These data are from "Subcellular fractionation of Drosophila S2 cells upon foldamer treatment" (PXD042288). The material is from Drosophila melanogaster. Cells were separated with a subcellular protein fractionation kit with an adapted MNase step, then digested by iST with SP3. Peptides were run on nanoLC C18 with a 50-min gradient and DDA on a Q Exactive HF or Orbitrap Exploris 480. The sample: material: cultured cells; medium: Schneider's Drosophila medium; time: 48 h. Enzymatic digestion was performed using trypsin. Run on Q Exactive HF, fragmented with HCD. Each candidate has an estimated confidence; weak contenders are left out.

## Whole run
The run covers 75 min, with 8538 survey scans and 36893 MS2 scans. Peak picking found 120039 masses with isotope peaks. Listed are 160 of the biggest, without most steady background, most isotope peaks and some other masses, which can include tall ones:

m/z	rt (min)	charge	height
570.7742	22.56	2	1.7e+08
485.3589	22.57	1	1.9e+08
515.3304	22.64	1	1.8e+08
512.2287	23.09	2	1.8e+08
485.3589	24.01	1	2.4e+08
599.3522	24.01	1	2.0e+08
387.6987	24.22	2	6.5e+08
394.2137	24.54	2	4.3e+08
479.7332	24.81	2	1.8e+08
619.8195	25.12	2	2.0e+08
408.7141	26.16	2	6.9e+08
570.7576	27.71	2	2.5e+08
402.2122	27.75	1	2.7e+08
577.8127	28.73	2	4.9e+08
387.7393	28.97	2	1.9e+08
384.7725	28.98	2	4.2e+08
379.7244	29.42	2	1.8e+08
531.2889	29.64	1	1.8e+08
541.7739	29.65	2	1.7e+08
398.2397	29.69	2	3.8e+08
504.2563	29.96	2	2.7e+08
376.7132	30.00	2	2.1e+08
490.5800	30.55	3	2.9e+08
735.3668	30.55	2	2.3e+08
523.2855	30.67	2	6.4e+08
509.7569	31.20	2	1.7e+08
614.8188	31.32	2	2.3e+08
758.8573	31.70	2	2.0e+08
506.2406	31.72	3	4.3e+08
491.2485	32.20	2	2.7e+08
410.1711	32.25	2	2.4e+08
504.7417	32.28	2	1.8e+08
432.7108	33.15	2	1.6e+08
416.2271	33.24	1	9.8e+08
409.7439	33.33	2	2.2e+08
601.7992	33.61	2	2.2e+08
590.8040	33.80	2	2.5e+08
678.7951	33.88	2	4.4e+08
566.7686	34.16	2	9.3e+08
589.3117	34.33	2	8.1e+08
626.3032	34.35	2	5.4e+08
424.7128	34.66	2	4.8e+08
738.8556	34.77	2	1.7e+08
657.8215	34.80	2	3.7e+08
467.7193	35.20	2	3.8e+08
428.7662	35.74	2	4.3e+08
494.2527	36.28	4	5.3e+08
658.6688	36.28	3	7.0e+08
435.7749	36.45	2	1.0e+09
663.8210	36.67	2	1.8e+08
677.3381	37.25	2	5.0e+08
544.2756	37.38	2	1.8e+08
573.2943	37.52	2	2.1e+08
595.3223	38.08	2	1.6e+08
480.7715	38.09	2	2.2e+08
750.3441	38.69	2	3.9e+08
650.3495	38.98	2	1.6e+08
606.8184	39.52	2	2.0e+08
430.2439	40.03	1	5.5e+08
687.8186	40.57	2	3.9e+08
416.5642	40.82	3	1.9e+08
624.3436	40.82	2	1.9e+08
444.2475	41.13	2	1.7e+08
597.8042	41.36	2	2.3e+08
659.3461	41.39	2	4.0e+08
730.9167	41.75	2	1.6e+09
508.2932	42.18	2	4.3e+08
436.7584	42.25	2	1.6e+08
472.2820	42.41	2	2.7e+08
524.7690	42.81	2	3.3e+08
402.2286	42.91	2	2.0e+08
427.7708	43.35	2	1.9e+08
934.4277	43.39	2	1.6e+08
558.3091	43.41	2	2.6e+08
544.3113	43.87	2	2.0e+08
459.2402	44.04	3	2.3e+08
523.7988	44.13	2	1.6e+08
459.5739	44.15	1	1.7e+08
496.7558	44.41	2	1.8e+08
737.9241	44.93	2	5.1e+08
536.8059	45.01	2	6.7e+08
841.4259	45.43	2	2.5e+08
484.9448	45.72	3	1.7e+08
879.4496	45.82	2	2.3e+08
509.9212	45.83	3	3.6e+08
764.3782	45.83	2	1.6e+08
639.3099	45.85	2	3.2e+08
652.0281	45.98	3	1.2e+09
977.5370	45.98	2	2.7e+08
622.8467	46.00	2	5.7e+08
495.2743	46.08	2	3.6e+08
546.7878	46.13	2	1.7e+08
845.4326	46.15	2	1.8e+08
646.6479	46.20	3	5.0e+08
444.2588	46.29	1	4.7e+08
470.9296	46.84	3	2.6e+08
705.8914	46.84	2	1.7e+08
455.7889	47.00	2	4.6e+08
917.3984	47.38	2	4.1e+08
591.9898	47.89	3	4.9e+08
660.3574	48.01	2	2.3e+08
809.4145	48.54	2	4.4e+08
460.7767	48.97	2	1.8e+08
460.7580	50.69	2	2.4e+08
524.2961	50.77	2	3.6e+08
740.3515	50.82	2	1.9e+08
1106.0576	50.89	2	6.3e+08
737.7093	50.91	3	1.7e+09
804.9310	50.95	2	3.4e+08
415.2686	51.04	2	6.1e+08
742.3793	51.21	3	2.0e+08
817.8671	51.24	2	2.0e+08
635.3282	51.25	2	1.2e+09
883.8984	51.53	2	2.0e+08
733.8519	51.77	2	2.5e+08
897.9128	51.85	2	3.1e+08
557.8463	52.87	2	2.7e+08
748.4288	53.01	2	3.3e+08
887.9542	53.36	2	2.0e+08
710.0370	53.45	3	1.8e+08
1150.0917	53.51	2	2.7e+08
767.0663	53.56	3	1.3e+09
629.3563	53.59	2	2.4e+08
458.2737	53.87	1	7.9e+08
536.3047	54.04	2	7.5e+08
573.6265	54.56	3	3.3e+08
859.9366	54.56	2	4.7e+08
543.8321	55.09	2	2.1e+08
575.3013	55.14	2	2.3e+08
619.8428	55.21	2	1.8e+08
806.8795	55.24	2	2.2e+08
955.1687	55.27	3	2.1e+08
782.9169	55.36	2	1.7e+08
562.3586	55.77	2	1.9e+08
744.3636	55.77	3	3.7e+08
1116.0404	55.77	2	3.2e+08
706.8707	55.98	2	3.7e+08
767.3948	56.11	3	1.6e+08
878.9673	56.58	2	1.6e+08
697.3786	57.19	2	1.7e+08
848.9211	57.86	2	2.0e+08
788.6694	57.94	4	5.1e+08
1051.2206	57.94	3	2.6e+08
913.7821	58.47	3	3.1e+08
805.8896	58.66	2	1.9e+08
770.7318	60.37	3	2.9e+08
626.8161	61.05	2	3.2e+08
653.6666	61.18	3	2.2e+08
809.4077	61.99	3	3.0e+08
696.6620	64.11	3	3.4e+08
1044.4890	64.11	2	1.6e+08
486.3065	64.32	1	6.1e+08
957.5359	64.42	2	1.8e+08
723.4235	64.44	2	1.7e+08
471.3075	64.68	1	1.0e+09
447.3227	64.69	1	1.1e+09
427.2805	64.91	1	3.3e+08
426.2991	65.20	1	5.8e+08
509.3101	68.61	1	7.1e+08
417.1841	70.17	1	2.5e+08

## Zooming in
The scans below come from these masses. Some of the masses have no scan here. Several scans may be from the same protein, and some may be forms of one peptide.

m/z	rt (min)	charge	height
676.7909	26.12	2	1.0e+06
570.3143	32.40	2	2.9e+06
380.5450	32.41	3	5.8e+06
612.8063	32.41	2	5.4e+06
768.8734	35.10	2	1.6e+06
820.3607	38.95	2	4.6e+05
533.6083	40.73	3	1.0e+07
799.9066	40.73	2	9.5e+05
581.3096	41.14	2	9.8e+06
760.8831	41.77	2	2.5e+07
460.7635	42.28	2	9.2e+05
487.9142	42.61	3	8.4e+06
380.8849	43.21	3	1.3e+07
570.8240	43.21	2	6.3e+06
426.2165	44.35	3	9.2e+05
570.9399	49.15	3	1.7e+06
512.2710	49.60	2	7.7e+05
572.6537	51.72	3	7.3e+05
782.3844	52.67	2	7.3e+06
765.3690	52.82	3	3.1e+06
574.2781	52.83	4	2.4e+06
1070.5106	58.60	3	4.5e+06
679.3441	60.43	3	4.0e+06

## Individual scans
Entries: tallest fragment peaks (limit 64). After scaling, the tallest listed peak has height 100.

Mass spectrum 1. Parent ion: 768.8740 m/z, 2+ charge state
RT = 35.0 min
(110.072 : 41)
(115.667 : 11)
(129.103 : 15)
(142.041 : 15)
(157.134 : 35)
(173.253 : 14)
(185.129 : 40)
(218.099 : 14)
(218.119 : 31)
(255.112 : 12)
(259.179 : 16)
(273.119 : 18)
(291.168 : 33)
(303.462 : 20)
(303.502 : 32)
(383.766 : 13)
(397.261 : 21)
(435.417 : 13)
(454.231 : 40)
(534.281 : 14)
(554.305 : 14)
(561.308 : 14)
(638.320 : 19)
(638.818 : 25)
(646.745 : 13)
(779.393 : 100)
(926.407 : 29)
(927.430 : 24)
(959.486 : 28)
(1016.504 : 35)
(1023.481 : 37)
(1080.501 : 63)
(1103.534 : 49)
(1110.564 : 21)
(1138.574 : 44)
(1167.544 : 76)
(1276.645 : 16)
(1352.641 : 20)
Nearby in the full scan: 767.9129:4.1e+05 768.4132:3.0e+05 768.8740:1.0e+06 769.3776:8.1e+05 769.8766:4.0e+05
Candidates:
* ALGQSGPM[Oxidation]PEVYSGK: almost certain, 99%
Source protein: RE73310p (CG30493;CG30496;l(2)08492, Q7JRC9)
Assignments:
(110.072 : 41) none
(115.667 : 11) none
(129.103 : 15) y1-H2O
(142.041 : 15) none
(157.134 : 35) a2
(173.253 : 14) none
(185.129 : 40) b2
(218.099 : 14) none
(218.119 : 31) none
(255.112 : 12) int(GQS-H2O)
(259.179 : 16) none
(273.119 : 18) int(GQS)
(291.168 : 33) y3
(303.462 : 20) none
(303.502 : 32) none
(383.766 : 13) none
(397.261 : 21) none
(435.417 : 13) none
(454.231 : 40) y4
(534.281 : 14) none
(554.305 : 14) none
(561.308 : 14) none
(638.320 : 19) none
(638.818 : 25) none
(646.745 : 13) none
(779.393 : 100) y7
(926.407 : 29) none
(927.430 : 24) none
(959.486 : 28) y9-CH4SO
(1016.504 : 35) y10-CH4SO
(1023.481 : 37) y9
(1080.501 : 63) y10
(1103.534 : 49) y11-CH4SO
(1110.564 : 21) none
(1138.574 : 44) none
(1167.544 : 76) y11
(1276.645 : 16) none
(1352.641 : 20) y13

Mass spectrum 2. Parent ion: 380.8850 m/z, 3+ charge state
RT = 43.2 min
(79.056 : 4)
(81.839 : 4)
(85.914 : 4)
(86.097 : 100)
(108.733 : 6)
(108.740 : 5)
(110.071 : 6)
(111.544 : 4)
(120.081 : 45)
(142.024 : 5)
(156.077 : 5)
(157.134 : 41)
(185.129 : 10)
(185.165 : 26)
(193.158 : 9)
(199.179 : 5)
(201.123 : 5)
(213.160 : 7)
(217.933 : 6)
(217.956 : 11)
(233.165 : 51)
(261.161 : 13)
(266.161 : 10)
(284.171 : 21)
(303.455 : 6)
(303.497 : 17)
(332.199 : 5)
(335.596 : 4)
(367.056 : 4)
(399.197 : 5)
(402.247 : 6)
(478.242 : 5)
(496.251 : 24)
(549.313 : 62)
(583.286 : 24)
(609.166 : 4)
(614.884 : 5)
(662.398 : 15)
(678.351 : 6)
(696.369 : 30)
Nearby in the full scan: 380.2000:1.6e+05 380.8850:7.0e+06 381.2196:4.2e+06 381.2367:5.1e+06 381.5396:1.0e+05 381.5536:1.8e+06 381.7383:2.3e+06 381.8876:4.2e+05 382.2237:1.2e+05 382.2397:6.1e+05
Candidates:
* ALFIISPDHK: almost certain, 99%
Source protein: 1-Cys peroxiredoxin (Prx6b, Q9GPQ1)
Assignments:
(79.056 : 4) none
(81.839 : 4) none
(85.914 : 4) none
(86.097 : 100) immonium L/I
(108.733 : 6) none
(108.740 : 5) none
(110.071 : 6) immonium H
(111.544 : 4) none
(120.081 : 45) immonium F
(142.024 : 5) none
(156.077 : 5) none
(157.134 : 41) a2
(185.129 : 10) b2
(185.165 : 26) none
(193.158 : 9) none
(199.179 : 5) none
(201.123 : 5) int(IS)
(213.160 : 7) none
(217.933 : 6) none
(217.956 : 11) none
(233.165 : 51) int(LF-CO)
(261.161 : 13) int(LF)
(266.161 : 10) y2-H2O
(284.171 : 21) y2
(303.455 : 6) none
(303.497 : 17) none
(332.199 : 5) b3
(335.596 : 4) none
(367.056 : 4) none
(399.197 : 5) y3
(402.247 : 6) none
(478.242 : 5) y4-H2O
(496.251 : 24) y4
(549.313 : 62) none
(583.286 : 24) y5
(609.166 : 4) none
(614.884 : 5) none
(662.398 : 15) none
(678.351 : 6) y6-H2O
(696.369 : 30) y6

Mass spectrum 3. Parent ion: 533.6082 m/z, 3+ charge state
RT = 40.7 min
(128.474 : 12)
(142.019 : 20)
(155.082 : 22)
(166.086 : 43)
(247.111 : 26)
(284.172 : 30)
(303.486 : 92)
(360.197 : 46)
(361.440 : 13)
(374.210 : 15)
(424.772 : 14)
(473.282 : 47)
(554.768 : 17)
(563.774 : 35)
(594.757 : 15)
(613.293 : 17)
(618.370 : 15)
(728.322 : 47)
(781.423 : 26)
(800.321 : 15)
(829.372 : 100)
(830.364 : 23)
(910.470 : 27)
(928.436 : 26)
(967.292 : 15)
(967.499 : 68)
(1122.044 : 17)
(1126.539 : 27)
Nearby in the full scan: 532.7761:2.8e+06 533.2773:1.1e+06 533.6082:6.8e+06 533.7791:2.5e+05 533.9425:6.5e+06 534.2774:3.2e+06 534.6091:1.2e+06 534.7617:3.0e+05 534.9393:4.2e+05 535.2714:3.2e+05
Candidates:
* VM[Oxidation]ILPTVTDEEAHK: almost certain, 99%
Source protein: 1-Cys peroxiredoxin (Prx6b, Q9GPQ1)
Assignments:
(128.474 : 12) none
(142.019 : 20) none
(155.082 : 22) none
(166.086 : 43) none
(247.111 : 26) b2
(284.172 : 30) y2
(303.486 : 92) none
(360.197 : 46) b3
(361.440 : 13) none
(374.210 : 15) int(M[Oxidation]IL)
(424.772 : 14) none
(473.282 : 47) b4
(554.768 : 17) y10-H2O++
(563.774 : 35) y10++
(594.757 : 15) none
(613.293 : 17) y5
(618.370 : 15) none
(728.322 : 47) y6
(781.423 : 26) none
(800.321 : 15) none
(829.372 : 100) y7
(830.364 : 23) none
(910.470 : 27) none
(928.436 : 26) y8
(967.292 : 15) none
(967.499 : 68) none
(1122.044 : 17) none
(1126.539 : 27) y10

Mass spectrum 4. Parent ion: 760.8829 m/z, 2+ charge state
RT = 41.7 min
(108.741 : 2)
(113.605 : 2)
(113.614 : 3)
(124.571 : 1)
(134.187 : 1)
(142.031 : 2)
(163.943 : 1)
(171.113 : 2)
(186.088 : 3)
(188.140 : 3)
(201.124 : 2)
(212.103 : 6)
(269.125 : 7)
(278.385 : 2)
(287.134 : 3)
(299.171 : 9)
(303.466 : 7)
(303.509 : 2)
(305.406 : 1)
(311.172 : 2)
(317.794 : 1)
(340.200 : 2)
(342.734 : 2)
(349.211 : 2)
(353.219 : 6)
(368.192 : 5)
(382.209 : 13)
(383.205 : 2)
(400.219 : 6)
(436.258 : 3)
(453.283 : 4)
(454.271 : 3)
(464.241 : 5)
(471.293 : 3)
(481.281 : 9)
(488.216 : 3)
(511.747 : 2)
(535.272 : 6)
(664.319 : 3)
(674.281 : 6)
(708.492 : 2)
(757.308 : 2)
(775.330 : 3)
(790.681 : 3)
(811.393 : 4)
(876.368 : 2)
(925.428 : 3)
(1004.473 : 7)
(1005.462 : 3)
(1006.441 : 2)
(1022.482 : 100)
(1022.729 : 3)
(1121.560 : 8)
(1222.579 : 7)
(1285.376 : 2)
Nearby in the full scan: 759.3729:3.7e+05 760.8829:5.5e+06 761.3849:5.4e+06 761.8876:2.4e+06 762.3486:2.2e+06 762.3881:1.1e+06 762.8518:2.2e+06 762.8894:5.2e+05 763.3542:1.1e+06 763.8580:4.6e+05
Candidates:
* LGQTVPNFEADTTK: almost certain, 99%
Source protein: 1-Cys peroxiredoxin (Prx6b, Q9GPQ1)
Assignments:
(108.741 : 2) none
(113.605 : 2) none
(113.614 : 3) none
(124.571 : 1) none
(134.187 : 1) none
(142.031 : 2) none
(163.943 : 1) none
(171.113 : 2) b2
(186.088 : 3) int(GQ)
(188.140 : 3) none
(201.124 : 2) int(TV)
(212.103 : 6) int(PN)
(269.125 : 7) int(GQT-H2O)
(278.385 : 2) none
(287.134 : 3) int(GQT)
(299.171 : 9) b3
(303.466 : 7) none
(303.509 : 2) none
(305.406 : 1) none
(311.172 : 2) int(VPN)
(317.794 : 1) none
(340.200 : 2) none
(342.734 : 2) none
(349.211 : 2) y3
(353.219 : 6) none
(368.192 : 5) none
(382.209 : 13) b4-H2O
(383.205 : 2) none
(400.219 : 6) b4
(436.258 : 3) none
(453.283 : 4) none
(454.271 : 3) none
(464.241 : 5) y4
(471.293 : 3) none
(481.281 : 9) b5-H2O
(488.216 : 3) int(PNFE)
(511.747 : 2) y9++
(535.272 : 6) y5
(664.319 : 3) y6
(674.281 : 6) int(PNFEAD)
(708.492 : 2) none
(757.308 : 2) none
(775.330 : 3) none
(790.681 : 3) none
(811.393 : 4) y7
(876.368 : 2) none
(925.428 : 3) y8
(1004.473 : 7) y9-H2O
(1005.462 : 3) y9-NH3
(1006.441 : 2) none
(1022.482 : 100) y9
(1022.729 : 3) none
(1121.560 : 8) y10
(1222.579 : 7) y11
(1285.376 : 2) none

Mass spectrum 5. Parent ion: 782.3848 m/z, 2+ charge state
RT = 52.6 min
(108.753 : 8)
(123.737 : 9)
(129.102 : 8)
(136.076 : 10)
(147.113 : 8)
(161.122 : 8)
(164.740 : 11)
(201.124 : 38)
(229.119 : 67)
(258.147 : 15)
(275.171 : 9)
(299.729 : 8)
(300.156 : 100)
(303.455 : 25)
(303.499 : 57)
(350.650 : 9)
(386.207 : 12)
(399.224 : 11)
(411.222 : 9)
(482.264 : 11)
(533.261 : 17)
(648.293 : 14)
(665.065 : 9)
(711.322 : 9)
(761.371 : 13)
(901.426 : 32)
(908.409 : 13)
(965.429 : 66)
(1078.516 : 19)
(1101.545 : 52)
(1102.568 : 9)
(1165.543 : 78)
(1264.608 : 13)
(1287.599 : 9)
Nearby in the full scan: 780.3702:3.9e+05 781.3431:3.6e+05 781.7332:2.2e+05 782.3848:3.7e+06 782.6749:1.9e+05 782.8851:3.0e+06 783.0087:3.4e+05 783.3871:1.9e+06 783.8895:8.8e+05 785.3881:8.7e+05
Candidates:
* DLAVSLGM[Oxidation]LDEEQK: almost certain, 99%
Source protein: 1-Cys peroxiredoxin (Prx6b, Q9GPQ1)
Assignments:
(108.753 : 8) none
(123.737 : 9) none
(129.102 : 8) y1-H2O
(136.076 : 10) none
(147.113 : 8) y1
(161.122 : 8) none
(164.740 : 11) none
(201.124 : 38) a2
(229.119 : 67) b2
(258.147 : 15) y2-NH3
(275.171 : 9) y2
(299.729 : 8) none
(300.156 : 100) b3
(303.455 : 25) none
(303.499 : 57) none
(350.650 : 9) none
(386.207 : 12) y3-H2O
(399.224 : 11) b4
(411.222 : 9) none
(482.264 : 11) none
(533.261 : 17) y4
(648.293 : 14) y5
(665.065 : 9) none
(711.322 : 9) none
(761.371 : 13) y6
(901.426 : 32) y8-CH4SO
(908.409 : 13) y7
(965.429 : 66) y8
(1078.516 : 19) y9
(1101.545 : 52) y10-CH4SO
(1102.568 : 9) none
(1165.543 : 78) y10
(1264.608 : 13) y11
(1287.599 : 9) none

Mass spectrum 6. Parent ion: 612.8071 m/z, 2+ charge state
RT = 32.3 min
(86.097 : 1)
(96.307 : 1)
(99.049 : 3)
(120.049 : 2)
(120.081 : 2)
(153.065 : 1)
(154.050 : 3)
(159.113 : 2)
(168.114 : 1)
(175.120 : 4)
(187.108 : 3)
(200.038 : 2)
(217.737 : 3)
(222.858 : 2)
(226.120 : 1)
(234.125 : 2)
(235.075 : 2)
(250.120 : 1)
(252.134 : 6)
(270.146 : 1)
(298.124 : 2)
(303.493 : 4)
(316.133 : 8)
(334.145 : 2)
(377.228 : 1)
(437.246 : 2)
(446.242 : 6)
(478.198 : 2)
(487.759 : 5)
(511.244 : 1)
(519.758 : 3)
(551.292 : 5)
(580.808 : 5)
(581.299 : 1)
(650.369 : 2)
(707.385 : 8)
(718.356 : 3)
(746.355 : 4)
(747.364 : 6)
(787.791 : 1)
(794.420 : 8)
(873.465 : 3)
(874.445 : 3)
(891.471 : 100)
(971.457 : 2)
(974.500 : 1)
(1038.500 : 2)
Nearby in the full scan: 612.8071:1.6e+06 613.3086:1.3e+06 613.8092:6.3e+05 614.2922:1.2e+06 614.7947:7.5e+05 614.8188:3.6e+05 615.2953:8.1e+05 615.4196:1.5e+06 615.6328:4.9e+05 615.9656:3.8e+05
Candidates:
* VSM[Oxidation]PSGVNYVR: almost certain, 99%
Source protein: 1-Cys peroxiredoxin (Prx6b, Q9GPQ1)
Assignments:
(86.097 : 1) none
(96.307 : 1) none
(99.049 : 3) none
(120.049 : 2) none
(120.081 : 2) none
(153.065 : 1) none
(154.050 : 3) none
(159.113 : 2) a2
(168.114 : 1) none
(175.120 : 4) y1
(187.108 : 3) b2
(200.038 : 2) none
(217.737 : 3) none
(222.858 : 2) none
(226.120 : 1) none
(234.125 : 2) none
(235.075 : 2) int(SM[Oxidation])
(250.120 : 1) none
(252.134 : 6) none
(270.146 : 1) b3-CH4SO
(298.124 : 2) none
(303.493 : 4) none
(316.133 : 8) b3-H2O
(334.145 : 2) b3
(377.228 : 1) none
(437.246 : 2) y3
(446.242 : 6) y8++
(478.198 : 2) none
(487.759 : 5) y9-CH4SO++
(511.244 : 1) y9-NH3++
(519.758 : 3) y9++
(551.292 : 5) y4
(580.808 : 5) precursor-CH4SO++
(581.299 : 1) none
(650.369 : 2) y5
(707.385 : 8) y6
(718.356 : 3) none
(746.355 : 4) none
(747.364 : 6) none
(787.791 : 1) none
(794.420 : 8) y7
(873.465 : 3) y8-H2O
(874.445 : 3) y8-NH3
(891.471 : 100) y8
(971.457 : 2) none
(974.500 : 1) none
(1038.500 : 2) y9

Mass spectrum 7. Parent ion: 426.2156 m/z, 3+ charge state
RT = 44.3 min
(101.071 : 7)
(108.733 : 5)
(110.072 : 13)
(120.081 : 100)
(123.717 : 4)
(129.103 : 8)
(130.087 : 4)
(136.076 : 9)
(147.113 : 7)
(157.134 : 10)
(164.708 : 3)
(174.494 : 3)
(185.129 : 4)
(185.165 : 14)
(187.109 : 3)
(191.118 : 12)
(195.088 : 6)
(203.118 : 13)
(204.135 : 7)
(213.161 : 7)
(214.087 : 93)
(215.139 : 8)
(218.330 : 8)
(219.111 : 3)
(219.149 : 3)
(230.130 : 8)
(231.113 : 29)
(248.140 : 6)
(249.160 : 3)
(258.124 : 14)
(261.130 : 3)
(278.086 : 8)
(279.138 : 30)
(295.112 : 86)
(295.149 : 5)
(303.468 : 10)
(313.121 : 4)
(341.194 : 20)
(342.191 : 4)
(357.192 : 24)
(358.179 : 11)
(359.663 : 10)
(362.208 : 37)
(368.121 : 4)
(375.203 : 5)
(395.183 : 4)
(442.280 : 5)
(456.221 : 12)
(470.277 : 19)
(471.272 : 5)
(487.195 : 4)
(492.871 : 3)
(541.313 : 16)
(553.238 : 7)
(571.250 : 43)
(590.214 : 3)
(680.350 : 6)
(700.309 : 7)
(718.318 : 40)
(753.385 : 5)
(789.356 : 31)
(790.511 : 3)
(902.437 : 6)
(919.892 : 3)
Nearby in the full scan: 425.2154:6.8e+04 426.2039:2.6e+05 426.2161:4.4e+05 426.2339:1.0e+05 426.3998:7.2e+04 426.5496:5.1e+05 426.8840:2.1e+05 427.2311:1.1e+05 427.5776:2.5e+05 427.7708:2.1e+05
Candidates:
* QFVLAFDDHGK: almost certain, 99%
Source protein: RE73310p (CG30493;CG30496;l(2)08492, Q7JRC9)
Assignments:
(101.071 : 7) a1
(108.733 : 5) none
(110.072 : 13) immonium H
(120.081 : 100) immonium F
(123.717 : 4) none
(129.103 : 8) y1-H2O
(130.087 : 4) y1-NH3
(136.076 : 9) none
(147.113 : 7) y1
(157.134 : 10) int(LA-CO)
(164.708 : 3) none
(174.494 : 3) none
(185.129 : 4) int(LA)
(185.165 : 14) int(VL-CO)
(187.109 : 3) y2-NH3
(191.118 : 12) none
(195.088 : 6) int(HG)
(203.118 : 13) none
(204.135 : 7) y2
(213.161 : 7) int(VL)
(214.087 : 93) none
(215.139 : 8) none
(218.330 : 8) none
(219.111 : 3) none
(219.149 : 3) none
(230.130 : 8) none
(231.113 : 29) none
(248.140 : 6) a2
(249.160 : 3) none
(258.124 : 14) b2-H2O
(261.130 : 3) none
(278.086 : 8) none
(279.138 : 30) none
(295.112 : 86) none
(295.149 : 5) none
(303.468 : 10) none
(313.121 : 4) none
(341.194 : 20) y3
(342.191 : 4) none
(357.192 : 24) b3-H2O
(358.179 : 11) b3-NH3
(359.663 : 10) y6++
(362.208 : 37) none
(368.121 : 4) int(DDH)
(375.203 : 5) b3
(395.183 : 4) y7++
(442.280 : 5) none
(456.221 : 12) y4
(470.277 : 19) b4-H2O
(471.272 : 5) none
(487.195 : 4) none
(492.871 : 3) none
(541.313 : 16) b5-H2O
(553.238 : 7) y5-H2O
(571.250 : 43) y5
(590.214 : 3) none
(680.350 : 6) none
(700.309 : 7) y6-H2O
(718.318 : 40) y6
(753.385 : 5) none
(789.356 : 31) y7
(790.511 : 3) none
(902.437 : 6) y8
(919.892 : 3) none

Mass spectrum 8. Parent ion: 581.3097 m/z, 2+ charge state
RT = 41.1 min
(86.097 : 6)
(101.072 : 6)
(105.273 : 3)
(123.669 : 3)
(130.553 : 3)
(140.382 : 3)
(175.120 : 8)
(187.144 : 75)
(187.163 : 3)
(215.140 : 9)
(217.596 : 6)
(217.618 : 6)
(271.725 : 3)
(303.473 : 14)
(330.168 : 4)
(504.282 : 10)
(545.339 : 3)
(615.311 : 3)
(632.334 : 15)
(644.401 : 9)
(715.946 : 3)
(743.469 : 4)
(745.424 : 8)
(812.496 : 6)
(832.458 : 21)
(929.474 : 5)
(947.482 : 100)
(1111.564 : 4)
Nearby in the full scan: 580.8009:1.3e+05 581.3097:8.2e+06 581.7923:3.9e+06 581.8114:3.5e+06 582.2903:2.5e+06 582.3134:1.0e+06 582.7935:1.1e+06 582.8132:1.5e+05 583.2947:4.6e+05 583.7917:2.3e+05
Candidates:
* TIDSLQLTDR: almost certain, 99%
Source protein: 1-Cys peroxiredoxin (Prx6b, Q9GPQ1)
Assignments:
(86.097 : 6) immonium L/I
(101.072 : 6) immonium Q
(105.273 : 3) none
(123.669 : 3) none
(130.553 : 3) none
(140.382 : 3) none
(175.120 : 8) y1
(187.144 : 75) a2
(187.163 : 3) none
(215.140 : 9) b2
(217.596 : 6) none
(217.618 : 6) none
(271.725 : 3) none
(303.473 : 14) none
(330.168 : 4) b3
(504.282 : 10) y4
(545.339 : 3) none
(615.311 : 3) y5-NH3
(632.334 : 15) y5
(644.401 : 9) none
(715.946 : 3) none
(743.469 : 4) none
(745.424 : 8) y6
(812.496 : 6) none
(832.458 : 21) y7
(929.474 : 5) y8-H2O
(947.482 : 100) y8
(1111.564 : 4) none

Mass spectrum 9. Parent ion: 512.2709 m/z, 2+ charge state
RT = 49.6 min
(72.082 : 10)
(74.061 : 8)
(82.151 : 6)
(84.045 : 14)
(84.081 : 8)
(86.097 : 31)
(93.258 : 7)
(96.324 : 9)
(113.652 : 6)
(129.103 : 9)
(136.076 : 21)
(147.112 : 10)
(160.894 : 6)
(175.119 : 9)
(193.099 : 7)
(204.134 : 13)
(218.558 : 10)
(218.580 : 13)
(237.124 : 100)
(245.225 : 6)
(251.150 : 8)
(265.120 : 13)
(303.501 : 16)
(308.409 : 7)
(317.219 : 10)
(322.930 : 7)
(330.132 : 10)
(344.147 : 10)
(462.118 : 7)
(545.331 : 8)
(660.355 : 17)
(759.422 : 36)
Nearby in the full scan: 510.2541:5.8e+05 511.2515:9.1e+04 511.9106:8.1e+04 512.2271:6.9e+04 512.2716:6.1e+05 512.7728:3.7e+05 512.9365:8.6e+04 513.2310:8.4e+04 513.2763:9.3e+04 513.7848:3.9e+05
Candidates:
* TYVDDLLGK: almost certain, 99%
Source protein: GEO07715p1 (Dmel\CG31142, Q8SYR5)
Assignments:
(72.082 : 10) immonium V
(74.061 : 8) a1
(82.151 : 6) none
(84.045 : 14) none
(84.081 : 8) immonium K-NH3
(86.097 : 31) immonium L/I
(93.258 : 7) none
(96.324 : 9) none
(113.652 : 6) none
(129.103 : 9) y1-H2O
(136.076 : 21) immonium Y
(147.112 : 10) y1
(160.894 : 6) none
(175.119 : 9) none
(193.099 : 7) none
(204.134 : 13) y2
(218.558 : 10) none
(218.580 : 13) none
(237.124 : 100) a2
(245.225 : 6) none
(251.150 : 8) none
(265.120 : 13) b2
(303.501 : 16) none
(308.409 : 7) none
(317.219 : 10) y3
(322.930 : 7) none
(330.132 : 10) int(VDD)
(344.147 : 10) int(DDL)
(462.118 : 7) none
(545.331 : 8) y5
(660.355 : 17) y6
(759.422 : 36) y7

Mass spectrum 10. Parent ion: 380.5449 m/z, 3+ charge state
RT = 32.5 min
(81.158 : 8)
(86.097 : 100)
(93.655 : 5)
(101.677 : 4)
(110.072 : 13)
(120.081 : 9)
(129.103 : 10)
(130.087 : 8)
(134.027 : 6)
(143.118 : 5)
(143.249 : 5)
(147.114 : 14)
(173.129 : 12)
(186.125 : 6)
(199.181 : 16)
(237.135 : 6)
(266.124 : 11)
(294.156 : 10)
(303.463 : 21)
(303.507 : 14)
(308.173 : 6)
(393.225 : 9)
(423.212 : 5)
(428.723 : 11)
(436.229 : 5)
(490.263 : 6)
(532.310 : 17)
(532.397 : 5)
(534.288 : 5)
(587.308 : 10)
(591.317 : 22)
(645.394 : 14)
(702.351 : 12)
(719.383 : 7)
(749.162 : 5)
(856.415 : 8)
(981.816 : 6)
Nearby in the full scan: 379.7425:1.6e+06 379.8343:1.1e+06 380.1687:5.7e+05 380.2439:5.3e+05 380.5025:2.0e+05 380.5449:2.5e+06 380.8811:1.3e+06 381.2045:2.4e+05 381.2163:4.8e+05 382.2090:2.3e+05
Candidates:
* IAVHQPEFAK: highly likely, 90%
Source protein: 1-Cys peroxiredoxin (Prx6b, Q9GPQ1)
Assignments:
(81.158 : 8) none
(86.097 : 100) immonium L/I
(93.655 : 5) none
(101.677 : 4) none
(110.072 : 13) immonium H
(120.081 : 9) immonium F
(129.103 : 10) y1-H2O
(130.087 : 8) y1-NH3
(134.027 : 6) none
(143.118 : 5) none
(143.249 : 5) none
(147.114 : 14) y1
(173.129 : 12) none
(186.125 : 6) none
(199.181 : 16) none
(237.135 : 6) int(VH)
(266.124 : 11) int(HQ)
(294.156 : 10) none
(303.463 : 21) none
(303.507 : 14) none
(308.173 : 6) int(AVH)
(393.225 : 9) none
(423.212 : 5) none
(428.723 : 11) y7++
(436.229 : 5) none
(490.263 : 6) none
(532.310 : 17) none
(532.397 : 5) none
(534.288 : 5) none
(587.308 : 10) none
(591.317 : 22) y5
(645.394 : 14) none
(702.351 : 12) y6-NH3
(719.383 : 7) y6
(749.162 : 5) none
(856.415 : 8) none
(981.816 : 6) none

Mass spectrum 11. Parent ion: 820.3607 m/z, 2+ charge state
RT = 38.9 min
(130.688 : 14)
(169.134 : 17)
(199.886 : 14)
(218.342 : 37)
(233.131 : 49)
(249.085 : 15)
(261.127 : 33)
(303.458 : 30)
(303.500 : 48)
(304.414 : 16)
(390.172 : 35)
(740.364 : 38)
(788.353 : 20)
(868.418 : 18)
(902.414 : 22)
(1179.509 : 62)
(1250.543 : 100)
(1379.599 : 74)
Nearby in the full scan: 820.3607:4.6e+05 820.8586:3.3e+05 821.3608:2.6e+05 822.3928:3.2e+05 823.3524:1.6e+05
Candidates:
* M[Oxidation]LEAGGYNYYGTER: highly likely, 90%
Source protein: DNA-directed RNA polymerase I subunit RPA2 (Polr1B, P20028)
Assignments:
(130.688 : 14) none
(169.134 : 17) none
(199.886 : 14) none
(218.342 : 37) none
(233.131 : 49) a2
(249.085 : 15) none
(261.127 : 33) b2
(303.458 : 30) none
(303.500 : 48) none
(304.414 : 16) none
(390.172 : 35) b3
(740.364 : 38) none
(788.353 : 20) y6
(868.418 : 18) none
(902.414 : 22) y7
(1179.509 : 62) y10
(1250.543 : 100) y11
(1379.599 : 74) y12

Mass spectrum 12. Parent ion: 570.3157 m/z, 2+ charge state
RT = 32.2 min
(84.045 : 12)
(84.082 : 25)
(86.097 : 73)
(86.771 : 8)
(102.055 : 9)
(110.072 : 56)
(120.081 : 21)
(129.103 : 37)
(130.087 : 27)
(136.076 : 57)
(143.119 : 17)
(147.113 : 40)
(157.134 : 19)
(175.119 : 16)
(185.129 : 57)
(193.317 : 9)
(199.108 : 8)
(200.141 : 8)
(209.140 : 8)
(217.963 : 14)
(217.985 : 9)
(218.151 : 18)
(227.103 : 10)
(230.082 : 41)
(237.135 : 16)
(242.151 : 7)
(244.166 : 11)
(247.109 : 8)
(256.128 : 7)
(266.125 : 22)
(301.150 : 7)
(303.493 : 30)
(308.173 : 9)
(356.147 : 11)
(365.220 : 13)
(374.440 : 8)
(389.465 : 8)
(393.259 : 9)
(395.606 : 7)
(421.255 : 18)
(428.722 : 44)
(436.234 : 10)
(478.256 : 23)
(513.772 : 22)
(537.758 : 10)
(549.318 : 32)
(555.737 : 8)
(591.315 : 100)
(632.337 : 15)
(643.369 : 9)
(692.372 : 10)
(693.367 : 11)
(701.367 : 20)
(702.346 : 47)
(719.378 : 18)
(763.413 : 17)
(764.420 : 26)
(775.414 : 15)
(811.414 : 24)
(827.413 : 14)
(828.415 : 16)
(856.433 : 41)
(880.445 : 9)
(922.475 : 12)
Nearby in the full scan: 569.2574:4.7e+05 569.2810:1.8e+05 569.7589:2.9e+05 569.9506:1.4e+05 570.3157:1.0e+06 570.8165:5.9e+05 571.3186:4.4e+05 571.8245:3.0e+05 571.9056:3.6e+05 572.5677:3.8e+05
Same neutral mass as scan 10, at another charge and at about the same time. Shared peaks include that scan's y1, y5, y6 and y7++.
Candidates:
* IAVHQPEFAK: almost certain, 99%
Source protein: 1-Cys peroxiredoxin (Prx6b, Q9GPQ1)
Assignments:
(84.045 : 12) immonium E-H2O
(84.082 : 25) immonium K-NH3
(86.097 : 73) immonium L/I
(86.771 : 8) none
(102.055 : 9) immonium E
(110.072 : 56) immonium H
(120.081 : 21) immonium F
(129.103 : 37) y1-H2O
(130.087 : 27) y1-NH3
(136.076 : 57) none
(143.119 : 17) none
(147.113 : 40) y1
(157.134 : 19) a2
(175.119 : 16) none
(185.129 : 57) b2
(193.317 : 9) none
(199.108 : 8) int(PE-CO)
(200.141 : 8) y2-H2O
(209.140 : 8) int(VH-CO)
(217.963 : 14) none
(217.985 : 9) none
(218.151 : 18) y2
(227.103 : 10) int(PE)
(230.082 : 41) none
(237.135 : 16) int(VH)
(242.151 : 7) none
(244.166 : 11) none
(247.109 : 8) none
(256.128 : 7) none
(266.125 : 22) int(HQ)
(301.150 : 7) none
(303.493 : 30) none
(308.173 : 9) int(AVH)
(356.147 : 11) none
(365.220 : 13) y3
(374.440 : 8) none
(389.465 : 8) none
(393.259 : 9) a4
(395.606 : 7) none
(421.255 : 18) b4
(428.722 : 44) y7++
(436.234 : 10) int(AVHQ)
(478.256 : 23) y8++
(513.772 : 22) y9++
(537.758 : 10) none
(549.318 : 32) b5
(555.737 : 8) none
(591.315 : 100) y5
(632.337 : 15) none
(643.369 : 9) none
(692.372 : 10) none
(693.367 : 11) none
(701.367 : 20) y6-H2O
(702.346 : 47) y6-NH3
(719.378 : 18) y6
(763.413 : 17) none
(764.420 : 26) none
(775.414 : 15) b7
(811.414 : 24) none
(827.413 : 14) none
(828.415 : 16) none
(856.433 : 41) y7
(880.445 : 9) none
(922.475 : 12) b8

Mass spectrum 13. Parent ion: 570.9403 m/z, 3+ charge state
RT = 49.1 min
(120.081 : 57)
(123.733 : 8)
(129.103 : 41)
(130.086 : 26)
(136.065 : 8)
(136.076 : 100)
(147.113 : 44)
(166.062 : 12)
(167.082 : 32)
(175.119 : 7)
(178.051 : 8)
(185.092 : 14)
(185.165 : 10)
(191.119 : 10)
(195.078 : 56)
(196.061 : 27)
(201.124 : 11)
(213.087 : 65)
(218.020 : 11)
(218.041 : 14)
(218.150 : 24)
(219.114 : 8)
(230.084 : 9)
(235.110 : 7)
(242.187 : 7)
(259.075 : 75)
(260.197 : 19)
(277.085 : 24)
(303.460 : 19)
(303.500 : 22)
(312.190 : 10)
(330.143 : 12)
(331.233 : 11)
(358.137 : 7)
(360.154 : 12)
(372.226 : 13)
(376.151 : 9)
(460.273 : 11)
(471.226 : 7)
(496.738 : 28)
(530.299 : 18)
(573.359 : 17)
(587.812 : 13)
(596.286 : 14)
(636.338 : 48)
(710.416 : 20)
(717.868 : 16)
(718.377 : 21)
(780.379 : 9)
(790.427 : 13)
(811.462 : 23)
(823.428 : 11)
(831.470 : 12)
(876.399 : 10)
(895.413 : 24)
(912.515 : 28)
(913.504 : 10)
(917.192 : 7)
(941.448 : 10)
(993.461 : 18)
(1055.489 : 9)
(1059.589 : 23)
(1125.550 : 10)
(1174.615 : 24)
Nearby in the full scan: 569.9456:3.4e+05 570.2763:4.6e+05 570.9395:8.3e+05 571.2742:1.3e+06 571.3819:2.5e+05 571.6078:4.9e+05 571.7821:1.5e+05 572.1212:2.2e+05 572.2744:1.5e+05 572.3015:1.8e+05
Candidates:
* EM[Oxidation]YPDFTTHLELAK: almost certain, 99%
Source protein: DNA-directed RNA polymerase I subunit RPA2 (Polr1B, P20028)
Assignments:
(120.081 : 57) immonium F
(123.733 : 8) none
(129.103 : 41) y1-H2O
(130.086 : 26) y1-NH3
(136.065 : 8) none
(136.076 : 100) immonium Y
(147.113 : 44) y1
(166.062 : 12) none
(167.082 : 32) none
(175.119 : 7) none
(178.051 : 8) none
(185.092 : 14) none
(185.165 : 10) none
(191.119 : 10) none
(195.078 : 56) none
(196.061 : 27) none
(201.124 : 11) y2-NH3
(213.087 : 65) b2-CH4SO
(218.020 : 11) none
(218.041 : 14) none
(218.150 : 24) y2
(219.114 : 8) none
(230.084 : 9) none
(235.110 : 7) none
(242.187 : 7) none
(259.075 : 75) b2-H2O
(260.197 : 19) none
(277.085 : 24) b2
(303.460 : 19) none
(303.500 : 22) none
(312.190 : 10) none
(330.143 : 12) none
(331.233 : 11) y3
(358.137 : 7) none
(360.154 : 12) int(PDF)
(372.226 : 13) none
(376.151 : 9) b3-CH4SO
(460.273 : 11) y4
(471.226 : 7) none
(496.738 : 28) none
(530.299 : 18) y9++
(573.359 : 17) y5
(587.812 : 13) y10++
(596.286 : 14) none
(636.338 : 48) y11++
(710.416 : 20) y6
(717.868 : 16) y12++
(718.377 : 21) none
(780.379 : 9) none
(790.427 : 13) none
(811.462 : 23) y7
(823.428 : 11) none
(831.470 : 12) none
(876.399 : 10) none
(895.413 : 24) none
(912.515 : 28) y8
(913.504 : 10) none
(917.192 : 7) none
(941.448 : 10) none
(993.461 : 18) none
(1055.489 : 9) none
(1059.589 : 23) y9
(1125.550 : 10) none
(1174.615 : 24) y10

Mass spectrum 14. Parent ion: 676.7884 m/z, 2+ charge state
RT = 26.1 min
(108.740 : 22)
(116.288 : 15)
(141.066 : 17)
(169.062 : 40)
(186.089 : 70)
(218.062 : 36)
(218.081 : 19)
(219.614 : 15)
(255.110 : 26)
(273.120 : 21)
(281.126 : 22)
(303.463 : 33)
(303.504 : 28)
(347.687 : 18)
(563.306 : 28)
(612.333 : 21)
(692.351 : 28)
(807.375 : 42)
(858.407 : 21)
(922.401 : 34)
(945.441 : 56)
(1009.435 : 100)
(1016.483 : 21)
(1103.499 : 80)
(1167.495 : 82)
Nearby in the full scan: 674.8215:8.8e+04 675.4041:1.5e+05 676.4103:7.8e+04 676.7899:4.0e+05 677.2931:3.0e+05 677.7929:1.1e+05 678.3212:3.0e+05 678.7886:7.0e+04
Candidates:
* GQSASDDELM[Oxidation]QR: almost certain, 99%
Source protein: RE73310p (CG30493;CG30496;l(2)08492, Q7JRC9)
Assignments:
(108.740 : 22) none
(116.288 : 15) none
(141.066 : 17) none
(169.062 : 40) b2-NH3
(186.089 : 70) b2
(218.062 : 36) none
(218.081 : 19) none
(219.614 : 15) none
(255.110 : 26) b3-H2O
(273.120 : 21) b3
(281.126 : 22) none
(303.463 : 33) none
(303.504 : 28) none
(347.687 : 18) none
(563.306 : 28) y4
(612.333 : 21) none
(692.351 : 28) y5
(807.375 : 42) y6
(858.407 : 21) y7-CH4SO
(922.401 : 34) y7
(945.441 : 56) y8-CH4SO
(1009.435 : 100) y8
(1016.483 : 21) none
(1103.499 : 80) y10-CH4SO
(1167.495 : 82) y10

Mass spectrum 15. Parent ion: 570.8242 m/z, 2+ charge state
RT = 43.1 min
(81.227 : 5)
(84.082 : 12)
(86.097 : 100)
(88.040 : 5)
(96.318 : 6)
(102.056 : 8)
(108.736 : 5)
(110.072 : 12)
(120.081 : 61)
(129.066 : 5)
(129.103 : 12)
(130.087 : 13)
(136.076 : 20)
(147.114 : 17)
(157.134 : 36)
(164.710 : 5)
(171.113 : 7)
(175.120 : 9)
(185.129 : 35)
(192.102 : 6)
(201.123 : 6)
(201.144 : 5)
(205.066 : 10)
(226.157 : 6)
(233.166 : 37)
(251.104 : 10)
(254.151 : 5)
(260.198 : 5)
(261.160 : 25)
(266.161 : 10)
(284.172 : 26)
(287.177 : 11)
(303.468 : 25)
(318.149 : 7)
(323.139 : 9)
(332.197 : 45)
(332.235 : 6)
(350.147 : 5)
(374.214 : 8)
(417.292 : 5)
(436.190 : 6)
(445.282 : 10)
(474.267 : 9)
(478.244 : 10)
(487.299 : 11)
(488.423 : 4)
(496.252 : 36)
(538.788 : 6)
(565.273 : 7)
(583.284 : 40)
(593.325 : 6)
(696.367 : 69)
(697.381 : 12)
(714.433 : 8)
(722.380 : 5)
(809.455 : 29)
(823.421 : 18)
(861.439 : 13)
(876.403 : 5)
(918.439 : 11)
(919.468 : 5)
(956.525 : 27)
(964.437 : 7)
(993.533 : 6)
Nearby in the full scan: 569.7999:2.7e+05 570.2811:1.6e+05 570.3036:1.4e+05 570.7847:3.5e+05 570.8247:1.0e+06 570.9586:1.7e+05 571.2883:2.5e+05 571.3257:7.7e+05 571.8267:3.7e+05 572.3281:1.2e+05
Same neutral mass as scan 2, in a different charge state and at about the same time. Shared peaks include scan 2's b2, b3, y2, y4, y5 and y6.
Candidates:
* ALFIISPDHK: almost certain, 99%
Source protein: 1-Cys peroxiredoxin (Prx6b, Q9GPQ1)
Assignments:
(81.227 : 5) none
(84.082 : 12) immonium K-NH3
(86.097 : 100) immonium L/I
(88.040 : 5) immonium D
(96.318 : 6) none
(102.056 : 8) none
(108.736 : 5) none
(110.072 : 12) immonium H
(120.081 : 61) immonium F
(129.066 : 5) none
(129.103 : 12) y1-H2O
(130.087 : 13) y1-NH3
(136.076 : 20) none
(147.114 : 17) y1
(157.134 : 36) a2
(164.710 : 5) none
(171.113 : 7) none
(175.120 : 9) none
(185.129 : 35) b2
(192.102 : 6) none
(201.123 : 6) int(IS)
(201.144 : 5) none
(205.066 : 10) none
(226.157 : 6) none
(233.166 : 37) int(LF-CO)
(251.104 : 10) none
(254.151 : 5) none
(260.198 : 5) none
(261.160 : 25) int(LF)
(266.161 : 10) y2-H2O
(284.172 : 26) y2
(287.177 : 11) none
(303.468 : 25) none
(318.149 : 7) none
(323.139 : 9) none
(332.197 : 45) b3
(332.235 : 6) none
(350.147 : 5) int(PDH)
(374.214 : 8) none
(417.292 : 5) none
(436.190 : 6) none
(445.282 : 10) b4
(474.267 : 9) none
(478.244 : 10) y4-H2O
(487.299 : 11) none
(488.423 : 4) none
(496.252 : 36) y4
(538.788 : 6) none
(565.273 : 7) y5-H2O
(583.284 : 40) y5
(593.325 : 6) none
(696.367 : 69) y6
(697.381 : 12) none
(714.433 : 8) none
(722.380 : 5) none
(809.455 : 29) y7
(823.421 : 18) none
(861.439 : 13) none
(876.403 : 5) none
(918.439 : 11) none
(919.468 : 5) none
(956.525 : 27) y8
(964.437 : 7) none
(993.533 : 6) none

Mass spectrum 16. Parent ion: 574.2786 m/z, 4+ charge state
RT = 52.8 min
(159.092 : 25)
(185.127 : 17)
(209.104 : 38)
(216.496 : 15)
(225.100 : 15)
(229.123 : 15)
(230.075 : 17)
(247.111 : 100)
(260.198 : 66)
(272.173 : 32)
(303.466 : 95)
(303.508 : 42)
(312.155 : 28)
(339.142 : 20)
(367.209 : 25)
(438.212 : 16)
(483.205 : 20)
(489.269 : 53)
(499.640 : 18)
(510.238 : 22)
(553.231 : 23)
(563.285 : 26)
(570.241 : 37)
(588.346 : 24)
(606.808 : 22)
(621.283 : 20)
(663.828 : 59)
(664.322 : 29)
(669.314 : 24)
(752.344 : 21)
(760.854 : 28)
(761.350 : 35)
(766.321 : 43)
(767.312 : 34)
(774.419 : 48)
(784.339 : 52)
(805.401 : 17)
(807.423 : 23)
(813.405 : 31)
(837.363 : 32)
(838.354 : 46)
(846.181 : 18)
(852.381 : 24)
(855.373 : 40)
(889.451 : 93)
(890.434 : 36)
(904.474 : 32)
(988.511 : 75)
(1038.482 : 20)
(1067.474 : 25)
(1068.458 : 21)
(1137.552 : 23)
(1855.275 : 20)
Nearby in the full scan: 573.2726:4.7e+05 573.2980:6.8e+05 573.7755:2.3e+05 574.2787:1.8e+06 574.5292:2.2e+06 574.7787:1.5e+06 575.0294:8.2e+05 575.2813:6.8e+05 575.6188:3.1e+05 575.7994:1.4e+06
Candidates:
* C[+58.0055]LAHSVDALNSHVDWVNDIK: highly likely, 90%
Source protein: 1-Cys peroxiredoxin (Prx6b, Q9GPQ1)
Assignments:
(159.092 : 25) immonium W
(185.127 : 17) none
(209.104 : 38) int(AH)
(216.496 : 15) none
(225.100 : 15) int(HS)
(229.123 : 15) none
(230.075 : 17) none
(247.111 : 100) a2
(260.198 : 66) y2
(272.173 : 32) none
(303.466 : 95) none
(303.508 : 42) none
(312.155 : 28) none
(339.142 : 20) int(NSH)
(367.209 : 25) none
(438.212 : 16) int(NSHV)
(483.205 : 20) b4
(489.269 : 53) y4
(499.640 : 18) none
(510.238 : 22) none
(553.231 : 23) none
(563.285 : 26) y9++
(570.241 : 37) b5
(588.346 : 24) y5
(606.808 : 22) y10++
(621.283 : 20) none
(663.828 : 59) y11++
(664.322 : 29) none
(669.314 : 24) b6
(752.344 : 21) b14-NH3++
(760.854 : 28) b14++
(761.350 : 35) b14++ isotope
(766.321 : 43) b7-H2O
(767.312 : 34) none
(774.419 : 48) y6
(784.339 : 52) b7
(805.401 : 17) none
(807.423 : 23) none
(813.405 : 31) y14++
(837.363 : 32) b8-H2O
(838.354 : 46) none
(846.181 : 18) none
(852.381 : 24) none
(855.373 : 40) b8
(889.451 : 93) y7
(890.434 : 36) none
(904.474 : 32) none
(988.511 : 75) y8
(1038.482 : 20) none
(1067.474 : 25) none
(1068.458 : 21) none
(1137.552 : 23) none
(1855.275 : 20) none

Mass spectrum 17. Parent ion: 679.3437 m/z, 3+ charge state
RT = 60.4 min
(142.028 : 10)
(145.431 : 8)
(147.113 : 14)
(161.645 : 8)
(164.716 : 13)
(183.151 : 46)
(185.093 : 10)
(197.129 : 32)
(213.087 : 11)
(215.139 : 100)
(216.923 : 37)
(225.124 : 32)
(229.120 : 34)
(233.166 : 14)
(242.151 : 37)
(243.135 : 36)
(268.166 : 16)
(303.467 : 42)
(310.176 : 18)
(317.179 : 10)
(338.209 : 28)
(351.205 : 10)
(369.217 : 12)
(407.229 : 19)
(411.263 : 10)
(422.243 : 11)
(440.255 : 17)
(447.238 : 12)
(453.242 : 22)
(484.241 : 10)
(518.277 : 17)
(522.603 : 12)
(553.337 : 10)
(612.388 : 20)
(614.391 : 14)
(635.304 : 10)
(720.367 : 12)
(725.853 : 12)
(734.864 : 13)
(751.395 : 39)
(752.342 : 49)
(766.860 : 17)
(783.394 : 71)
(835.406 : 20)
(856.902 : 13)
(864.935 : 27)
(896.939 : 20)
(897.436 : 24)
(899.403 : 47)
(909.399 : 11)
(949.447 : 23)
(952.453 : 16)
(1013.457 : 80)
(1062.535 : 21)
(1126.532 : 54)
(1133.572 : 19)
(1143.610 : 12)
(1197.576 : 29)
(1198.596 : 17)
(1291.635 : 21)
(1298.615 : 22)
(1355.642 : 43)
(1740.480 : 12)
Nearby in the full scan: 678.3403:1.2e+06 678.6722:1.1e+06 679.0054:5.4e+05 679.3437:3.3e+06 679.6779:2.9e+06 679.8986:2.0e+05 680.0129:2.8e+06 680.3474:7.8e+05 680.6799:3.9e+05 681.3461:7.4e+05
Candidates:
* ELLDPLGTALNFSM[Oxidation]AHYK: almost certain, 99%
Source protein: RE73310p (CG30493;CG30496;l(2)08492, Q7JRC9)
Assignments:
(142.028 : 10) none
(145.431 : 8) none
(147.113 : 14) y1
(161.645 : 8) none
(164.716 : 13) none
(183.151 : 46) none
(185.093 : 10) int(DP-CO)
(197.129 : 32) none
(213.087 : 11) int(DP)
(215.139 : 100) a2
(216.923 : 37) none
(225.124 : 32) b2-H2O
(229.120 : 34) int(LD)
(233.166 : 14) none
(242.151 : 37) none
(243.135 : 36) b2
(268.166 : 16) int(PLG)
(303.467 : 42) none
(310.176 : 18) y2
(317.179 : 10) none
(338.209 : 28) b3-H2O
(351.205 : 10) none
(369.217 : 12) none
(407.229 : 19) none
(411.263 : 10) none
(422.243 : 11) none
(440.255 : 17) none
(447.238 : 12) y3
(453.242 : 22) b4-H2O
(484.241 : 10) none
(518.277 : 17) y4
(522.603 : 12) none
(553.337 : 10) int(PLGTAL)
(612.388 : 20) none
(614.391 : 14) none
(635.304 : 10) none
(720.367 : 12) none
(725.853 : 12) y13-H2O++
(734.864 : 13) y13++
(751.395 : 39) y14-CH4SO++
(752.342 : 49) y6
(766.860 : 17) none
(783.394 : 71) y14++
(835.406 : 20) y7-CH4SO
(856.902 : 13) none
(864.935 : 27) none
(896.939 : 20) none
(897.436 : 24) y16++
(899.403 : 47) y7
(909.399 : 11) none
(949.447 : 23) none
(952.453 : 16) none
(1013.457 : 80) y8
(1062.535 : 21) y9-CH4SO
(1126.532 : 54) y9
(1133.572 : 19) y10-CH4SO
(1143.610 : 12) none
(1197.576 : 29) y10
(1198.596 : 17) none
(1291.635 : 21) none
(1298.615 : 22) y11
(1355.642 : 43) y12
(1740.480 : 12) none

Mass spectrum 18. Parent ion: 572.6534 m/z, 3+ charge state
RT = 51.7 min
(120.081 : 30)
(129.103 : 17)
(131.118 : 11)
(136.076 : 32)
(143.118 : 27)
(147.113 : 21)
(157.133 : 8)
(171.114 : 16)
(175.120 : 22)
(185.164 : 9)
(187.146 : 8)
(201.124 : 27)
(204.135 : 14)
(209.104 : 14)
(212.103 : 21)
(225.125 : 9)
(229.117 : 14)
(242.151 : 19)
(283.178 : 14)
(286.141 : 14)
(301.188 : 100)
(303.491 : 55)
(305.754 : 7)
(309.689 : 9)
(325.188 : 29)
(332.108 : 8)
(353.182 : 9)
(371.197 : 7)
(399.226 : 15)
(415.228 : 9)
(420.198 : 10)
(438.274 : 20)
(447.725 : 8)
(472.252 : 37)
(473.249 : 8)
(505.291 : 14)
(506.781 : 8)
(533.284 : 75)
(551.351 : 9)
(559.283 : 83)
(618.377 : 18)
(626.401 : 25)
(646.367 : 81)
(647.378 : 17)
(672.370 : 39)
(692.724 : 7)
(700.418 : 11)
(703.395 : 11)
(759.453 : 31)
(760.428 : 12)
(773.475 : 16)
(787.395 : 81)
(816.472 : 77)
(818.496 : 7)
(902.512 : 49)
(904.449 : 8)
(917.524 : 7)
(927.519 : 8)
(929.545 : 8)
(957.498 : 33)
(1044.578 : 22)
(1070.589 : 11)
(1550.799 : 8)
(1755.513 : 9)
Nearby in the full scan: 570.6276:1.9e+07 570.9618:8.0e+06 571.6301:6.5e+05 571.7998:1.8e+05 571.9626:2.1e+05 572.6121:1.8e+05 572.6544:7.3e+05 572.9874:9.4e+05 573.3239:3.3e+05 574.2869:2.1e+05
Candidates:
* AHPNLILGIDLSGNPGK: almost certain, 99%
Source protein: Adenosine deaminase-like protein (Ada, Q9VHH7)
Assignments:
(120.081 : 30) none
(129.103 : 17) y1-H2O
(131.118 : 11) none
(136.076 : 32) none
(143.118 : 27) int(LG-CO)
(147.113 : 21) y1
(157.133 : 8) none
(171.114 : 16) int(LG)
(175.120 : 22) none
(185.164 : 9) none
(187.146 : 8) none
(201.124 : 27) int(LS)
(204.135 : 14) y2
(209.104 : 14) b2
(212.103 : 21) int(PN)
(225.125 : 9) none
(229.117 : 14) int(ID)
(242.151 : 19) none
(283.178 : 14) y3-H2O
(286.141 : 14) int(GID)
(301.188 : 100) y3
(303.491 : 55) none
(305.754 : 7) none
(309.689 : 9) none
(325.188 : 29) int(PNL)
(332.108 : 8) none
(353.182 : 9) none
(371.197 : 7) none
(399.226 : 15) int(LGID)
(415.228 : 9) y4
(420.198 : 10) b4
(438.274 : 20) int(PNLI)
(447.725 : 8) none
(472.252 : 37) y5
(473.249 : 8) none
(505.291 : 14) a5
(506.781 : 8) none
(533.284 : 75) b5
(551.351 : 9) int(PNLIL)
(559.283 : 83) y6
(618.377 : 18) a6
(626.401 : 25) none
(646.367 : 81) b6
(647.378 : 17) none
(672.370 : 39) y7
(692.724 : 7) none
(700.418 : 11) none
(703.395 : 11) none
(759.453 : 31) b7
(760.428 : 12) none
(773.475 : 16) none
(787.395 : 81) y8
(816.472 : 77) b8
(818.496 : 7) none
(902.512 : 49) none
(904.449 : 8) none
(917.524 : 7) none
(927.519 : 8) none
(929.545 : 8) b9
(957.498 : 33) y10
(1044.578 : 22) b10
(1070.589 : 11) y11
(1550.799 : 8) none
(1755.513 : 9) none

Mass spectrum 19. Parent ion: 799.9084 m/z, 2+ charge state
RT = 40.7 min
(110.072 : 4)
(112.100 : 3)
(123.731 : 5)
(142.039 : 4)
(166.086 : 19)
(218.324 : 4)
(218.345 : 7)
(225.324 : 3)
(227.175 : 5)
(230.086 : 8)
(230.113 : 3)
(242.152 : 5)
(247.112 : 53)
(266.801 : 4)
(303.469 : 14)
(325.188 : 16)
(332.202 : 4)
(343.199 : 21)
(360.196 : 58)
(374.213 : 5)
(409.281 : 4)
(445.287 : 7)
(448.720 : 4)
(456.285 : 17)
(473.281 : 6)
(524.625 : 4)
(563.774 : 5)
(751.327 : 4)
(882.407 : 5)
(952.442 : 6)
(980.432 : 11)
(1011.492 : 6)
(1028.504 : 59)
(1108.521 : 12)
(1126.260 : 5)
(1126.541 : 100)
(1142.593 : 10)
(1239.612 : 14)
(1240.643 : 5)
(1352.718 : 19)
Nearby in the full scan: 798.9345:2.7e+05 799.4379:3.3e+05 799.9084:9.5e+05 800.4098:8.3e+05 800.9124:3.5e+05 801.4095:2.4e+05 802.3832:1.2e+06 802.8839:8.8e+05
The same neutral mass as scan 3, in a different charge state and at about the same time. The peaks in common include that scan's b2, b3, b4, y10 and y10++.
Candidates:
* VM[Oxidation]ILPTVTDEEAHK: about even, 60%
Source protein: 1-Cys peroxiredoxin (Prx6b, Q9GPQ1), if the peptide is right
Assignments:
(110.072 : 4) immonium H
(112.100 : 3) none
(123.731 : 5) none
(142.039 : 4) none
(166.086 : 19) none
(218.324 : 4) none
(218.345 : 7) none
(225.324 : 3) none
(227.175 : 5) int(IL)
(230.086 : 8) none
(230.113 : 3) none
(242.152 : 5) none
(247.112 : 53) b2
(266.801 : 4) none
(303.469 : 14) none
(325.188 : 16) none
(332.202 : 4) a3
(343.199 : 21) none
(360.196 : 58) b3
(374.213 : 5) int(M[Oxidation]IL)
(409.281 : 4) b4-CH4SO
(445.287 : 7) a4
(448.720 : 4) none
(456.285 : 17) none
(473.281 : 6) b4
(524.625 : 4) none
(563.774 : 5) y10++
(751.327 : 4) none
(882.407 : 5) none
(952.442 : 6) none
(980.432 : 11) none
(1011.492 : 6) none
(1028.504 : 59) none
(1108.521 : 12) y10-H2O
(1126.260 : 5) none
(1126.541 : 100) y10
(1142.593 : 10) none
(1239.612 : 14) none
(1240.643 : 5) none
(1352.718 : 19) y12

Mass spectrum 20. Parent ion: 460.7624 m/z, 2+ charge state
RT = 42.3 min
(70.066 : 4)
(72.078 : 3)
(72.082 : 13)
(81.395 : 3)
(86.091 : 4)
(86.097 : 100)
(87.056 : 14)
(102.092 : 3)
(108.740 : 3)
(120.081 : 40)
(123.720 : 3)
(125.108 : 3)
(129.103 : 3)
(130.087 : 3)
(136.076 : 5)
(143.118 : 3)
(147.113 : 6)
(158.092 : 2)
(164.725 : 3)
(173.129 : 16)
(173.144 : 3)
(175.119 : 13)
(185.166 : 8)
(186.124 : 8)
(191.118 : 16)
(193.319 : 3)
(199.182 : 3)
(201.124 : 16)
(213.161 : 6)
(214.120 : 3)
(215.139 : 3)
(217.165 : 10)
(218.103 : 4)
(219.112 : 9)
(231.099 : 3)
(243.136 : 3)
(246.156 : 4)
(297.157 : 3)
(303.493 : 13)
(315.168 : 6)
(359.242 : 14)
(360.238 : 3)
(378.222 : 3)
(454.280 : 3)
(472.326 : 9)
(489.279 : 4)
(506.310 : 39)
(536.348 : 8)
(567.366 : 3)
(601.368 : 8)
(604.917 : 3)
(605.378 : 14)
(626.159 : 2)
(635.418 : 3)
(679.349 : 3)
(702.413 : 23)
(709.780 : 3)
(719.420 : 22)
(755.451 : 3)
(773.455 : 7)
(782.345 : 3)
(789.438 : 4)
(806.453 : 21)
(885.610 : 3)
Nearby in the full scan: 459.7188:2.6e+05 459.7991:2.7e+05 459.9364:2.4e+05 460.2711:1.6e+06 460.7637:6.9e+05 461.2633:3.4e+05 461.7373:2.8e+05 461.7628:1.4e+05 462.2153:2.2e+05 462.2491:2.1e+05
Candidates:
* FATELAIR: almost certain, 99%
Source protein: Adenosine deaminase-like protein (Ada, Q9VHH7)
Assignments:
(70.066 : 4) none
(72.078 : 3) none
(72.082 : 13) none
(81.395 : 3) none
(86.091 : 4) none
(86.097 : 100) immonium L/I
(87.056 : 14) none
(102.092 : 3) none
(108.740 : 3) none
(120.081 : 40) immonium F
(123.720 : 3) none
(125.108 : 3) none
(129.103 : 3) none
(130.087 : 3) none
(136.076 : 5) none
(143.118 : 3) none
(147.113 : 6) none
(158.092 : 2) y1-NH3
(164.725 : 3) none
(173.129 : 16) none
(173.144 : 3) none
(175.119 : 13) y1
(185.166 : 8) none
(186.124 : 8) none
(191.118 : 16) a2
(193.319 : 3) none
(199.182 : 3) none
(201.124 : 16) none
(213.161 : 6) none
(214.120 : 3) none
(215.139 : 3) int(EL-CO)
(217.165 : 10) none
(218.103 : 4) none
(219.112 : 9) b2
(231.099 : 3) int(TE)
(243.136 : 3) int(EL)
(246.156 : 4) none
(297.157 : 3) none
(303.493 : 13) none
(315.168 : 6) none
(359.242 : 14) y3
(360.238 : 3) none
(378.222 : 3) y7-H2O++
(454.280 : 3) none
(472.326 : 9) y4
(489.279 : 4) none
(506.310 : 39) none
(536.348 : 8) none
(567.366 : 3) none
(601.368 : 8) y5
(604.917 : 3) none
(605.378 : 14) none
(626.159 : 2) none
(635.418 : 3) none
(679.349 : 3) none
(702.413 : 23) y6
(709.780 : 3) none
(719.420 : 22) none
(755.451 : 3) y7-H2O
(773.455 : 7) y7
(782.345 : 3) none
(789.438 : 4) none
(806.453 : 21) none
(885.610 : 3) none

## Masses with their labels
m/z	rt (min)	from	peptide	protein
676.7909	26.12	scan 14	GQSASDDELM[Oxidation]QR	RE73310p (Q7JRC9)
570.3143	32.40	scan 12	IAVHQPEFAK	Prx6b
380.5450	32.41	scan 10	IAVHQPEFAK	Prx6b
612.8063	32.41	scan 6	VSM[Oxidation]PSGVNYVR	Prx6b
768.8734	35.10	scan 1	ALGQSGPM[Oxidation]PEVYSGK	RE73310p (Q7JRC9)
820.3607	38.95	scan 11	M[Oxidation]LEAGGYNYYGTER	Polr1B
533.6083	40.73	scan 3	VM[Oxidation]ILPTVTDEEAHK	Prx6b
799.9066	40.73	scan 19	VM[Oxidation]ILPTVTDEEAHK (uncertain)	Prx6b, if the peptide is right
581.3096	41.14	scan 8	TIDSLQLTDR	Prx6b
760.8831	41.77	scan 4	LGQTVPNFEADTTK	Prx6b
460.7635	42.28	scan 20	FATELAIR	Ada
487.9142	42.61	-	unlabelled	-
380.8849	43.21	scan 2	ALFIISPDHK	Prx6b
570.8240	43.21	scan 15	ALFIISPDHK	Prx6b
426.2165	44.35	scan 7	QFVLAFDDHGK	RE73310p (Q7JRC9)
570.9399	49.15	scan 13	EM[Oxidation]YPDFTTHLELAK	Polr1B
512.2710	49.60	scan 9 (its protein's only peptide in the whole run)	TYVDDLLGK	GEO07715p1 (Q8SYR5) (rests on one peptide)
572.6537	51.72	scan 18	AHPNLILGIDLSGNPGK	Ada
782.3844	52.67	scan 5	DLAVSLGM[Oxidation]LDEEQK	Prx6b
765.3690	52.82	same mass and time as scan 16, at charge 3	C[+58.0055]LAHSVDALNSHVDWVNDIK	Prx6b
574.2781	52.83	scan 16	C[+58.0055]LAHSVDALNSHVDWVNDIK	Prx6b
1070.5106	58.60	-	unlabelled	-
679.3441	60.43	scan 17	ELLDPLGTALNFSM[Oxidation]AHYK	RE73310p (Q7JRC9)

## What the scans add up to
- Scans 1, 7, 14 and 17: 4 peptides of RE73310p (CG30493;CG30496;l(2)08492, Q7JRC9). These scans cover residues 413-423, 454-468, 527-544 and 553-564 of its 635 residues.
- Scans 2, 3, 4, 5, 6, 8, 10, 12, 15 and 16: 8 peptides of 1-Cys peroxiredoxin (Prx6b, Q9GPQ1). These scans cover residues 3-16, 50-59, 64-83, 104-117, 128-137, 158-167, 183-196 and 205-215 of its 220 residues. Scan 19 may belong here too.
- Scans 11 and 13: 2 peptides of DNA-directed RNA polymerase I subunit RPA2 (Polr1B, P20028). These scans cover residues 648-661 and 956-969 of its 1129 residues.
- Scans 18 and 20: 2 peptides of Adenosine deaminase-like protein (Ada, Q9VHH7). These scans cover residues 77-84 and 159-175 of its 337 residues.